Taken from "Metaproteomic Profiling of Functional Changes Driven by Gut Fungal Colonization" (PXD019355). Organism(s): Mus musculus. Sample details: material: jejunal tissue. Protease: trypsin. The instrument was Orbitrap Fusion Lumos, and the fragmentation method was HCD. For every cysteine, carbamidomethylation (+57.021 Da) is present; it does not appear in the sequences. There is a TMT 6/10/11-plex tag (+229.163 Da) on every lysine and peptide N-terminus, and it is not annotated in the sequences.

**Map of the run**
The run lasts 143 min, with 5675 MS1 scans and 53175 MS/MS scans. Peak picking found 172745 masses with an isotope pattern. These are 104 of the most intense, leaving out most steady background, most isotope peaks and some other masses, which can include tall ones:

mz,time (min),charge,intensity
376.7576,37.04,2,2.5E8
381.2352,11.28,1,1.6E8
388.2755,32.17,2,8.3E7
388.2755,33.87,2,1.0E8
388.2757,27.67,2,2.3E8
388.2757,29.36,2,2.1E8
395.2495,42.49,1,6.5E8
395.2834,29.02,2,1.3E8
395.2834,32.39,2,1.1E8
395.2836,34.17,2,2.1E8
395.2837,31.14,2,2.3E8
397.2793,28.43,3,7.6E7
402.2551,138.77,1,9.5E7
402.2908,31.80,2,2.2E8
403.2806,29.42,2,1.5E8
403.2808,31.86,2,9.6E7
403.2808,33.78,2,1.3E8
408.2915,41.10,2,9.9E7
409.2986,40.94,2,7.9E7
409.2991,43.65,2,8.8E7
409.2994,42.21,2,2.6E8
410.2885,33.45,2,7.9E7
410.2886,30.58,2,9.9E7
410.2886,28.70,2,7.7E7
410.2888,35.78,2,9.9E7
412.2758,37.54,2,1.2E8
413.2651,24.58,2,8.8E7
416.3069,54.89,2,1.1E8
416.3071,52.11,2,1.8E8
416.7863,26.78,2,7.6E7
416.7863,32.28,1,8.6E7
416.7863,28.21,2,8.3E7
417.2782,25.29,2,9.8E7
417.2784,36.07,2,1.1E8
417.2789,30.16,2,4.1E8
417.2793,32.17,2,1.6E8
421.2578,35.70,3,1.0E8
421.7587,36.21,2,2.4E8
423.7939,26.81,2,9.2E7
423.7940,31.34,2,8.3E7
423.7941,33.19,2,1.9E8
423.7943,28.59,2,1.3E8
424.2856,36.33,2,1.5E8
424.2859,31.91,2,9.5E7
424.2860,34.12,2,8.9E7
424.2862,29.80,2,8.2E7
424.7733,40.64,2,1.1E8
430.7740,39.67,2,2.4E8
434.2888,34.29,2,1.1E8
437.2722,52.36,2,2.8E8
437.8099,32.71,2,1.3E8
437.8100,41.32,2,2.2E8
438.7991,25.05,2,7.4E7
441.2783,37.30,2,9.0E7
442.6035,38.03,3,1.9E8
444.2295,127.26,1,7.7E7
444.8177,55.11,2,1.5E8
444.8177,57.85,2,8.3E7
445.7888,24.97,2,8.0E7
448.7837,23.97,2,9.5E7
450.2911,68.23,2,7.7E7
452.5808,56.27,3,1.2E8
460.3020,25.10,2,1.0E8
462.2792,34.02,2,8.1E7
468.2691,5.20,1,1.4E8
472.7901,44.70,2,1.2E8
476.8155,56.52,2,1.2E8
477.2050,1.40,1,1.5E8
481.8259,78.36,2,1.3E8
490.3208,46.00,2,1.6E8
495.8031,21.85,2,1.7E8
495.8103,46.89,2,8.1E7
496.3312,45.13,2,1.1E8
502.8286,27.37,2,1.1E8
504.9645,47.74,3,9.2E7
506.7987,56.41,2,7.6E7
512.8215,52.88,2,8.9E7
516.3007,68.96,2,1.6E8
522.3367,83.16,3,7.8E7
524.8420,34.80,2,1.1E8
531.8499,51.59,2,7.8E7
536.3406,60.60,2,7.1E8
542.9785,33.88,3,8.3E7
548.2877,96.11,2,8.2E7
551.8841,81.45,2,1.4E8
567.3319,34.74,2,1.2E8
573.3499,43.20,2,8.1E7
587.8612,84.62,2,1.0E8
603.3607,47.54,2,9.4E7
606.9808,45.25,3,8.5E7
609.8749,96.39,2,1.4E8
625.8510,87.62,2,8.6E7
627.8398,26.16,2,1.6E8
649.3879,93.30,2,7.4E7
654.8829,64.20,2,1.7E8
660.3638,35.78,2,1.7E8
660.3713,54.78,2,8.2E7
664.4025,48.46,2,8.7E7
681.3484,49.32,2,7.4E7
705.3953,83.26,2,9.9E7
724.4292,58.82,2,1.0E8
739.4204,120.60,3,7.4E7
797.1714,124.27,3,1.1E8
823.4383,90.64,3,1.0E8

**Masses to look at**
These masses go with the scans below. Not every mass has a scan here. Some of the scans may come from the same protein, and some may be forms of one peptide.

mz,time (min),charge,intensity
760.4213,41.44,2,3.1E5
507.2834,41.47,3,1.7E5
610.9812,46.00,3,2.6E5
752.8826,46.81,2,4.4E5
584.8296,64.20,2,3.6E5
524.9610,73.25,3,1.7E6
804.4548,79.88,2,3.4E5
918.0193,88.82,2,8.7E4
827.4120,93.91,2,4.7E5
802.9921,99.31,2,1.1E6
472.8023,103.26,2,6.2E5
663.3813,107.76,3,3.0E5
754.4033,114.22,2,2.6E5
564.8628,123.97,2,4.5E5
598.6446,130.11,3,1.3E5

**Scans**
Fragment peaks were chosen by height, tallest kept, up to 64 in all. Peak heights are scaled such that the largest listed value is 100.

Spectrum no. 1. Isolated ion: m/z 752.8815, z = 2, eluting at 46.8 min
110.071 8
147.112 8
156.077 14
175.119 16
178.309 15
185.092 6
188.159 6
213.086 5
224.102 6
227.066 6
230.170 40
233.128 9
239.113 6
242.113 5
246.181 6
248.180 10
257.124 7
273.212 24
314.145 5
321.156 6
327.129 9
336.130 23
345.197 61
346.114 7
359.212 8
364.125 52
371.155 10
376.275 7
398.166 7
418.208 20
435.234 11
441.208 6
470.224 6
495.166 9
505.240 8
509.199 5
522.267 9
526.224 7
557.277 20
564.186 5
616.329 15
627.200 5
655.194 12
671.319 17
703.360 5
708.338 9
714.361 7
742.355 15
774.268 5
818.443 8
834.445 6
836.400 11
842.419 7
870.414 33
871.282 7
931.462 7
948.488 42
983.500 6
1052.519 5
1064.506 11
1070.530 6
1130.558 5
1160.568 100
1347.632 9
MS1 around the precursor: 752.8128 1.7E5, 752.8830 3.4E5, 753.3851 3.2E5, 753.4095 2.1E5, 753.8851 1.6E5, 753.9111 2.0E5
Call: DPDNAQISPYR
Confidence in the match: 99%
Other possibilities: none
What each peak is: 175.12 y1 +R | 435.23 y3 +PY | 522.27 y4 +S | 834.45 y7 +AQI | 948.49 y8 +N | 1160.57 y10 +PD | 345.20 b1 +D | 557.28 b3 +PD | 671.32 b4 +N | 742.36 b5 +A | 870.41 b6 +Q | 983.50 b7 +I | 1070.53 b8 +S | 321.16 y2-NH3 | 418.21 y3-NH3 | 505.24 y4-NH3 | 931.46 y8-NH3 | 1052.52 b8-H2O | 714.36 a5 | 842.42 a6 | 185.09 internal SP | 213.09 internal PD | 314.15 internal NAQ | 327.13 internal PDN | 398.17 internal PDNA | 526.22 internal PDNAQ | 230.17 cleaved tag

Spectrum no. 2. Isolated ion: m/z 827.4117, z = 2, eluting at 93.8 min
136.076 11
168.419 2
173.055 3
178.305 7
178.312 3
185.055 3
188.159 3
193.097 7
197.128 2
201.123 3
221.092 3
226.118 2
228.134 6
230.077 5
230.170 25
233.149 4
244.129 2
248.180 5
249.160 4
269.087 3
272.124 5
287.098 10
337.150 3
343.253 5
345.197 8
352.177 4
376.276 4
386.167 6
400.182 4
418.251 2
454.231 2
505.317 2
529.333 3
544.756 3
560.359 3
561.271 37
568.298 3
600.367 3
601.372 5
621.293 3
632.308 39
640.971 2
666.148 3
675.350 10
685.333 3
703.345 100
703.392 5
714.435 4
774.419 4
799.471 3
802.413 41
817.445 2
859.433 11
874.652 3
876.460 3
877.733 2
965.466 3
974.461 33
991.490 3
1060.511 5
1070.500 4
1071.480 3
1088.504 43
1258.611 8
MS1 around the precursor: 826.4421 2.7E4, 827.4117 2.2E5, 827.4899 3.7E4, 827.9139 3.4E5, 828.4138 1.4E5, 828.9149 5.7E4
Call: DTDAAVGDNIGYIT
Confidence in the match: 99%
Other possibilities: none
What each peak is: 233.15 y2 +IT | 345.20 b1 +D | 561.27 b3 +TD | 632.31 b4 +A | 703.35 b5 +A | 802.41 b6 +V | 859.43 b7 +G | 974.46 b8 +D | 1088.50 b9 +N | 1258.61 b11 +IG | 685.33 b5-H2O | 1070.50 b9-H2O | 1071.48 b9-NH3 | 418.25 a2 | 675.35 a5 | 774.42 a6 | 1060.51 a9 | 173.06 internal GD | 193.10 internal GY-CO | 221.09 internal GY | 228.13 internal NI | 230.08 internal DN | 272.12 internal VGD | 287.10 internal GDN | 386.17 internal VGDN | 400.18 internal GDNI | 136.08 Imm-Y | 230.17 cleaved tag

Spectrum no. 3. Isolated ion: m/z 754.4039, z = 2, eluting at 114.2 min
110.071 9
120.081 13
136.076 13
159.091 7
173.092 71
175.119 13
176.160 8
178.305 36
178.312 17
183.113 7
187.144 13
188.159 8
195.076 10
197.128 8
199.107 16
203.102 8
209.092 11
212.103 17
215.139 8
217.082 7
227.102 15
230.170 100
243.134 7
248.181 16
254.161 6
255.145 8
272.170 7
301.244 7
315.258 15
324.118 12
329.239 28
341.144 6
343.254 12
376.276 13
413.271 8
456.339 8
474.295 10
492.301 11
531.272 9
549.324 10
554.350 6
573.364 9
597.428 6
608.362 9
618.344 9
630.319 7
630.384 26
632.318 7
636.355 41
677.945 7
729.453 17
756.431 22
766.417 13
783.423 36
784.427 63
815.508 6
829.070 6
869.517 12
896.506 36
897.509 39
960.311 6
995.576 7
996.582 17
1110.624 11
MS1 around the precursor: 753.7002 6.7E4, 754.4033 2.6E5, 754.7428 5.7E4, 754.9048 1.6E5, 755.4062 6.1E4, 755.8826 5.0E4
Call: VYGSFLVNPEPG
Confidence in the match: 99%
Other possibilities: none
What each peak is: 173.09 y2 +PG | 329.24 b1 +V | 492.30 b2 +Y | 549.32 b3 +G | 636.36 b4 +S | 783.42 b5 +F | 896.51 b6 +L | 995.58 b7 +V | 474.30 b2-H2O | 618.34 b4-H2O | 301.24 a1 | 608.36 a4 | 341.14 internal NPE | 120.08 Imm-F | 136.08 Imm-Y | 230.17 cleaved tag | 897.51 b6 M+1

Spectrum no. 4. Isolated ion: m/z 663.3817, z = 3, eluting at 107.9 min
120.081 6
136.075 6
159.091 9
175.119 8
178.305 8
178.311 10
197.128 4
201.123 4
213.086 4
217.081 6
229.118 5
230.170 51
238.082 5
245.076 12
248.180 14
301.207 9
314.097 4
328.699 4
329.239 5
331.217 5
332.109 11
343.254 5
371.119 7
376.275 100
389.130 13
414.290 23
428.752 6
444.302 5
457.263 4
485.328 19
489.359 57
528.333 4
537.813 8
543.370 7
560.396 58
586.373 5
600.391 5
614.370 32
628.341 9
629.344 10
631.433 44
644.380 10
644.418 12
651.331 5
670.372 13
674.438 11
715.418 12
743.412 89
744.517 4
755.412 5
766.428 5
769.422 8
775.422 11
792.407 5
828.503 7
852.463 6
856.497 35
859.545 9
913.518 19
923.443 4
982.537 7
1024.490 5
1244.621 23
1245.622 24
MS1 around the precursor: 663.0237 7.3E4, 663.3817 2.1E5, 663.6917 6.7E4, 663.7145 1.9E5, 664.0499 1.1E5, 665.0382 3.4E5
Call: AIAEELGSEDLAALK
Confidence in the match: 99%
Other possibilities: none
What each peak is: 376.28 y1 +K | 489.36 y2 +L | 560.40 y3 +A | 631.43 y4 +A | 744.52 y5 +L | 859.55 y6 +D | 301.21 b1 +A | 414.29 b2 +I | 485.33 b3 +A | 614.37 b4 +E | 743.41 b5 +E | 856.50 b6 +L | 913.52 b7 +G | 1244.62 b10 +SED | 543.37 y3-NH3 | 982.54 b8-H2O | 586.37 a4 | 715.42 a5 | 828.50 a6 | 201.12 internal DL-CO | 217.08 internal SE | 229.12 internal DL | 245.08 internal ED | 314.10 internal SED-H2O | 332.11 internal SED | 389.13 internal GSED | 230.17 cleaved tag | 1245.62 b10 M+1

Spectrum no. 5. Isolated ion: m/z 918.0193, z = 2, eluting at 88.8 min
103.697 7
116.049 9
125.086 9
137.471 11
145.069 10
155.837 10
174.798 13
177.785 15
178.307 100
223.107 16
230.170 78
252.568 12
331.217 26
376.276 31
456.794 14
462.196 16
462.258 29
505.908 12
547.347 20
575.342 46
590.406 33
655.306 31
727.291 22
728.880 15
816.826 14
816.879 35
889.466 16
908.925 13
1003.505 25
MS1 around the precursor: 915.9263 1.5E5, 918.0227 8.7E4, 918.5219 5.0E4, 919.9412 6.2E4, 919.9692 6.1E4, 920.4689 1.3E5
Call: TMLAENNLETLK
Confidence in the match: 99%
Other possibilities: none
What each peak is: 376.28 y1 +K | 590.41 y3 +TL | 331.22 b1 +T | 462.26 b2 +M | 575.34 b3 +L | 889.47 b6 +AEN | 1003.51 b7 +N | 547.35 a3 | 230.17 cleaved tag

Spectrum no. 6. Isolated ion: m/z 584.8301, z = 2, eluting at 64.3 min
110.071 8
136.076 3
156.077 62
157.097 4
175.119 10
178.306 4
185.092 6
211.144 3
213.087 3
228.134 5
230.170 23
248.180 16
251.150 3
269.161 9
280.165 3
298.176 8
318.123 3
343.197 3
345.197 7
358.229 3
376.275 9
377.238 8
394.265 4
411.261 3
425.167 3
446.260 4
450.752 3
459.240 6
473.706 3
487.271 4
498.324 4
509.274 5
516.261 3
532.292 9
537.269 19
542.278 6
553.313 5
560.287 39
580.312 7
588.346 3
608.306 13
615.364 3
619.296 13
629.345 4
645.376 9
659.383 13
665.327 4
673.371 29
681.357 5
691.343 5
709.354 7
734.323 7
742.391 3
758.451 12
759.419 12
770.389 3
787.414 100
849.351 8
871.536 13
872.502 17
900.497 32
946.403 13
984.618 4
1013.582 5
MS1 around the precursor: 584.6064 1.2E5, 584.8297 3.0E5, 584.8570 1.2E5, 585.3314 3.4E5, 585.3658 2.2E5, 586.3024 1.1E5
Call: DNTINLIH
Confidence in the match: 99%
Other possibilities: none
What each peak is: 156.08 y1 +H | 269.16 y2 +I | 345.20 b1 +D | 459.24 b2 +N | 560.29 b3 +T | 673.37 b4 +I | 787.41 b5 +N | 900.50 b6 +L | 1013.58 b7 +I | 251.15 y2-H2O | 542.28 b3-H2O | 770.39 b5-NH3 | 532.29 a3 | 645.38 a4 | 759.42 a5 | 872.50 a6 | 228.13 internal IN | 110.07 Imm-H | 230.17 cleaved tag

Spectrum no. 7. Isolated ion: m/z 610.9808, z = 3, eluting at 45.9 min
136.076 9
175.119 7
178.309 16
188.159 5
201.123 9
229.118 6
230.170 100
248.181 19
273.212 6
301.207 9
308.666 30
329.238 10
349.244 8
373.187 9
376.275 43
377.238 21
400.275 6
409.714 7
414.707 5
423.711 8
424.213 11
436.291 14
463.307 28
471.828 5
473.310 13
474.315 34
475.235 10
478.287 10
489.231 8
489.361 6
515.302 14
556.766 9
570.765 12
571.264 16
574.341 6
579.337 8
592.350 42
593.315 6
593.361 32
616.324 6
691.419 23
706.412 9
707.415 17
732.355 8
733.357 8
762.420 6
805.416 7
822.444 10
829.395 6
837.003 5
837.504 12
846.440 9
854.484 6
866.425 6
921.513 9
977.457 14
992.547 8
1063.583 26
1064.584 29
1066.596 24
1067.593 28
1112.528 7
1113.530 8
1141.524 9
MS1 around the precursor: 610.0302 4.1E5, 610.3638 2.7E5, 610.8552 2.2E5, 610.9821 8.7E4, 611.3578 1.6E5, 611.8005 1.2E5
Call: RDDETMYVESK
Confidence in the match: 99%
Other possibilities: none
What each peak is: 376.28 y1 +K | 463.31 y2 +S | 592.35 y3 +E | 691.42 y4 +V | 854.48 y5 +Y | 616.32 b3 +RDD | 308.67 b3^2 | 373.19 b4^2 +E | 423.71 b5^2 +T | 977.46 b6 +M | 489.23 b6^2 | 570.77 b7^2 +Y | 574.34 y3-H2O | 829.40 b5-NH3 | 414.71 b5-H2O^2 | 136.08 Imm-Y | 230.17 cleaved tag | 571.26 b7^2 M+1

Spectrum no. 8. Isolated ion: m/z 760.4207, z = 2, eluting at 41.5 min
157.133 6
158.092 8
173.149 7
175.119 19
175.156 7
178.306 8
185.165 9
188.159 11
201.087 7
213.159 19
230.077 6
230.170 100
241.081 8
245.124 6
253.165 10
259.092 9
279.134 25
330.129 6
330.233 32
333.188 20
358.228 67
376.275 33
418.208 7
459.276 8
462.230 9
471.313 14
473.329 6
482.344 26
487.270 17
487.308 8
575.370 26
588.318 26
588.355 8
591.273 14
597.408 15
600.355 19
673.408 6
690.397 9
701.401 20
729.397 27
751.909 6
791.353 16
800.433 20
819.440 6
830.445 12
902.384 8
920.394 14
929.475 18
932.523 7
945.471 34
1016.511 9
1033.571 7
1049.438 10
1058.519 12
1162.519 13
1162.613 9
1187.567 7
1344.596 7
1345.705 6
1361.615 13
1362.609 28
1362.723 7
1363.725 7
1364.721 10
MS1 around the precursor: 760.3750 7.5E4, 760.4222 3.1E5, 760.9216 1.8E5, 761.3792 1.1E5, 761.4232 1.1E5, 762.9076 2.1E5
Call: QETIEDAQK
Confidence in the match: 99%
Other possibilities: none
What each peak is: 376.28 y1 +K | 575.37 y3 +AQ | 690.40 y4 +D | 819.44 y5 +E | 932.52 y6 +I | 1033.57 y7 +T | 1162.61 y8 +E | 358.23 b1 +Q | 487.27 b2 +E | 588.32 b3 +T | 701.40 b4 +I | 830.45 b5 +E | 945.47 b6 +D | 1016.51 b7 +A | 487.31 y2-NH3 | 330.23 a1 | 459.28 a2 | 673.41 a4 | 751.91 prec-NH3^2 | 230.17 cleaved tag
Apparently also in the isolation window: QLEEAEEEASR (2+, m/z 760.38): 175.12 y1 | 333.19 y3 | 462.23 y4 | 471.31 b2 | 591.27 y5 | 600.36 b3 | 729.40 b4 | 791.35 y7 | 800.43 b5 | 920.39 y8 | 929.48 b6 | 1049.44 y9 | 1058.52 b7 | 1162.52 y10 | 1187.57 b8

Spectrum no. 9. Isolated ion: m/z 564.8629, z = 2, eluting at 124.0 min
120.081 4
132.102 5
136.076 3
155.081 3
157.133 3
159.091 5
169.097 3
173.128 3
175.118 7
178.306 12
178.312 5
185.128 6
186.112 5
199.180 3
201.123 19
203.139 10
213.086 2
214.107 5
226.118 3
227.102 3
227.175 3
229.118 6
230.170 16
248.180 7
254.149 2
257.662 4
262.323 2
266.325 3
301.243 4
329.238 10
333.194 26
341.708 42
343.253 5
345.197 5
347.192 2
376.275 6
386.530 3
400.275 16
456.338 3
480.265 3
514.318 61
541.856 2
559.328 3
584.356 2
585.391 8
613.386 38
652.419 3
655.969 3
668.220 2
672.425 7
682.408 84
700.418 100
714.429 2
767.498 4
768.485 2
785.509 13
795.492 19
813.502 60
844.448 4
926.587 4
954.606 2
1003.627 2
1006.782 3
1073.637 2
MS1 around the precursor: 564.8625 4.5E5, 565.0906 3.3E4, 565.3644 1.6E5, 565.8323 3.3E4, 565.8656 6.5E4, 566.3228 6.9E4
Call: VANVSLLAL
Confidence in the match: 99%
Other possibilities: none
What each peak is: 132.10 y1 +L | 203.14 y2 +A | 329.24 b1 +V | 400.28 b2 +A | 514.32 b3 +N | 613.39 b4 +V | 700.42 b5 +S | 813.50 b6 +L | 926.59 b7 +L | 185.13 y2-H2O | 682.41 b5-H2O | 795.49 b6-H2O | 301.24 a1 | 585.39 a4 | 672.43 a5 | 785.51 a6 | 173.13 internal SL-CO | 199.18 internal LL-CO | 201.12 internal SL | 227.18 internal LL | 230.17 cleaved tag

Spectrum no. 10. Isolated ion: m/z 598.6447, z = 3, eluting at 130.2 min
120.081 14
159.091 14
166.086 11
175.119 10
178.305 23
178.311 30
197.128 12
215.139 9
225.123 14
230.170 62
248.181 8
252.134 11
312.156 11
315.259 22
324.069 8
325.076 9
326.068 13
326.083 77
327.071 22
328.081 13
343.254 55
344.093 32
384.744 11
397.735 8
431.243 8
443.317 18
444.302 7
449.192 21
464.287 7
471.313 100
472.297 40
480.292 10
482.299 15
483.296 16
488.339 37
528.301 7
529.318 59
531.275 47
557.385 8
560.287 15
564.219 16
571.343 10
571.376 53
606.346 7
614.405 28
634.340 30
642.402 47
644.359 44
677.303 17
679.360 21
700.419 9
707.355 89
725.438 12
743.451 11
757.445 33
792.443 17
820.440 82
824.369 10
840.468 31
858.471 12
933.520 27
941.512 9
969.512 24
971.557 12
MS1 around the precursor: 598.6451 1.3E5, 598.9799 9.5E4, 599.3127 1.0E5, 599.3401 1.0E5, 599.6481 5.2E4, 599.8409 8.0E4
Call: WDLLVNFLDCNR
Confidence in the match: 90%
Other possibilities: none
What each peak is: 175.12 y1 +R | 449.19 y3 +CN | 564.22 y4 +D | 677.30 y5 +L | 824.37 y6 +F | 531.28 b2 +WD | 644.36 b3 +L | 757.45 b4 +L | 120.08 Imm-F | 159.09 Imm-W | 230.17 cleaved tag

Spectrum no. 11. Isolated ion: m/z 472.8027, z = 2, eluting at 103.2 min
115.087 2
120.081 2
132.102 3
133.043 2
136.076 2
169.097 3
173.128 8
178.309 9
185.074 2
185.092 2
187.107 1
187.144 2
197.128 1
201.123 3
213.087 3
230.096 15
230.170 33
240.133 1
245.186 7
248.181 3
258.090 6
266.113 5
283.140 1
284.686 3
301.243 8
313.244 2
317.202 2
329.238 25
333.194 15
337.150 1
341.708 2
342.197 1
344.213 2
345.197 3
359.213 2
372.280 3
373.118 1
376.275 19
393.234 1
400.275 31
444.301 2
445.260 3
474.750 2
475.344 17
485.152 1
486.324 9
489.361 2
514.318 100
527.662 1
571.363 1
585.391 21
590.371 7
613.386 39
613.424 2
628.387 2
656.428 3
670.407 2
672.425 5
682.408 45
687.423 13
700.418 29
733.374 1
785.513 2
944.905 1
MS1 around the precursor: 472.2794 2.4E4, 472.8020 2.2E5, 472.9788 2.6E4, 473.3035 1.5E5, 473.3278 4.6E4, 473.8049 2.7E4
Compared with scan 9, the neutral mass is about 184.12 Da lighter. Recurring here: scan 9's b1, b2, b3, b4, b5 and y1.
Call: VANVSLL
Confidence in the match: 98%
Other possibilities: none
What each peak is: 132.10 y1 +L | 245.19 y2 +L | 329.24 b1 +V | 400.28 b2 +A | 514.32 b3 +N | 613.39 b4 +V | 700.42 b5 +S | 682.41 b5-H2O | 301.24 a1 | 372.28 a2 | 486.32 a3 | 585.39 a4 | 672.43 a5 | 169.10 internal VS-H2O | 173.13 internal SL-CO | 187.11 internal VS | 201.12 internal SL | 230.17 cleaved tag

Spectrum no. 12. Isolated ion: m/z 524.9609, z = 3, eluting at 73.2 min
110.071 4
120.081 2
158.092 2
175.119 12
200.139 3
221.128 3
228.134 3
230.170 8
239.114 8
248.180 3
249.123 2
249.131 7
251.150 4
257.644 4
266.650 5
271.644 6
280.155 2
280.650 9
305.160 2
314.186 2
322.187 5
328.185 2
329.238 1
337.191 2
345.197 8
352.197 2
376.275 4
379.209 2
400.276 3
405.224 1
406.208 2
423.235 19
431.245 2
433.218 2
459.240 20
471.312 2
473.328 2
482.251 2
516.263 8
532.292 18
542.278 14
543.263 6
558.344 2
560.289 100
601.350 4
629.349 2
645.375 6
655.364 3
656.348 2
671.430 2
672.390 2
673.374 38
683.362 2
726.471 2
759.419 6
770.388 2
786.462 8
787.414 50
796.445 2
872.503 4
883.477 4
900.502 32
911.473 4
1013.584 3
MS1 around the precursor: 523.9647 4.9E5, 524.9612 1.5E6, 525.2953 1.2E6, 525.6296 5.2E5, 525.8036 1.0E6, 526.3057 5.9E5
Compared with scan 6, this peptide measures about 404.22 Da heavier. Shared peaks include scan 6's b1, b2, b3, b4, b5, b6 and b7.
Call: DNTINLIHTFR
Confidence in the match: 99%
Other possibilities: none
What each peak is: 175.12 y1 +R | 322.19 y2 +F | 423.24 y3 +T | 280.65 y4^2 +H | 337.19 y5^2 +I | 786.46 y6 +L | 345.20 b1 +D | 459.24 b2 +N | 560.29 b3 +T | 673.37 b4 +I | 787.41 b5 +N | 900.50 b6 +L | 1013.58 b7 +I | 158.09 y1-NH3 | 305.16 y2-NH3 | 405.22 y3-H2O | 406.21 y3-NH3 | 271.64 y4-H2O^2 | 328.19 y5-H2O^2 | 542.28 b3-H2O | 543.26 b3-NH3 | 655.36 b4-H2O | 656.35 b4-NH3 | 770.39 b5-NH3 | 883.48 b6-NH3 | 431.25 a2 | 532.29 a3 | 645.38 a4 | 759.42 a5 | 872.50 a6 | 200.14 internal IN-CO | 221.13 internal TF-CO | 228.13 internal IN | 239.11 internal HT | 249.12 internal TF | 251.15 internal IH | 352.20 internal IHT | 110.07 Imm-H | 120.08 Imm-F | 230.17 cleaved tag

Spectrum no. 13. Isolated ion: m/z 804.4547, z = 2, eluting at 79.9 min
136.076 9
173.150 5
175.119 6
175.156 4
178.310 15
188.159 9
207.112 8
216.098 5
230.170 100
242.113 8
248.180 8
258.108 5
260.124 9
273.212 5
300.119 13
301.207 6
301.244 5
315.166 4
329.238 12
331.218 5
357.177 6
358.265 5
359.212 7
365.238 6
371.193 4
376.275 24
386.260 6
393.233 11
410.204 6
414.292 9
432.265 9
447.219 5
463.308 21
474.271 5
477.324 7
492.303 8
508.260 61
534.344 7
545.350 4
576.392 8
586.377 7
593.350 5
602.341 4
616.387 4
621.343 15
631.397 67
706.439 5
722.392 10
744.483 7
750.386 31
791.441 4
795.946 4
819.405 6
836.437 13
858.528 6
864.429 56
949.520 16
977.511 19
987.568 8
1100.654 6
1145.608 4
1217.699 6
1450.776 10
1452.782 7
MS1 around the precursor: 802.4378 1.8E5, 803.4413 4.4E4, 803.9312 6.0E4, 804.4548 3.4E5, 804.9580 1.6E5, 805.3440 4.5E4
Call: YDLENLPASK
Confidence in the match: 99%
Other possibilities: none
What each peak is: 376.28 y1 +K | 463.31 y2 +S | 534.34 y3 +A | 631.40 y4 +P | 744.48 y5 +L | 858.53 y6 +N | 987.57 y7 +E | 1100.65 y8 +L | 393.23 b1 +Y | 508.26 b2 +D | 621.34 b3 +L | 750.39 b4 +E | 864.43 b5 +N | 977.51 b6 +L | 1145.61 b8 +PA | 358.27 y1-H2O | 365.24 a1 | 593.35 a3 | 722.39 a4 | 836.44 a5 | 949.52 a6 | 795.95 prec-NH3^2 | 357.18 internal LEN | 136.08 Imm-Y | 230.17 cleaved tag

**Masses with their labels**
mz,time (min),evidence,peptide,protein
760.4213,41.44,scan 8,QETIEDAQK,Casp8
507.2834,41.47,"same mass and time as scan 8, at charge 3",QETIEDAQK,Casp8
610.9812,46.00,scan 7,RDDETMYVESK,Arpc2
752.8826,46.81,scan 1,DPDNAQISPYR,Casp8
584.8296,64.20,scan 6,DNTINLIH,Arpc2
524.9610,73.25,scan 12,DNTINLIHTFR,Arpc2
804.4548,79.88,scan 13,YDLENLPASK,Arpc2
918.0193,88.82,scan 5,TMLAENNLETLK,Casp8
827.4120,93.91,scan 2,DTDAAVGDNIGYIT,Arpc2
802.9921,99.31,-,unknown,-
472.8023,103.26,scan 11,VANVSLL,Rps23
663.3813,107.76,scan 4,AIAEELGSEDLAALK,Casp8
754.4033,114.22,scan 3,VYGSFLVNPEPG,Arpc2
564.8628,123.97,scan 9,VANVSLLAL,Rps23
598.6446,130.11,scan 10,WDLLVNFLDCNR,Casp8

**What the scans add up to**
- Scans 1, 4, 5, 8 and 10: 5 peptides of Caspase-8 (Casp8, O89110). These scans cover residues 9-23, 35-43, 72-83, 92-102 and 150-161 of its 480 residues.
- Scans 2, 3, 6, 7, 12 and 13: 6 peptides of Actin-related protein 2/3 complex subunit 2 (Arpc2, Q9CVB6). These scans cover residues 79-90, 97-106, 147-157, 211-224 and 238-248 of its 300 residues.
- Scans 9 and 11: 2 peptides of Small ribosomal subunit protein uS12 (Rps23, P62267). These scans cover residues 125-133 of its 143 residues.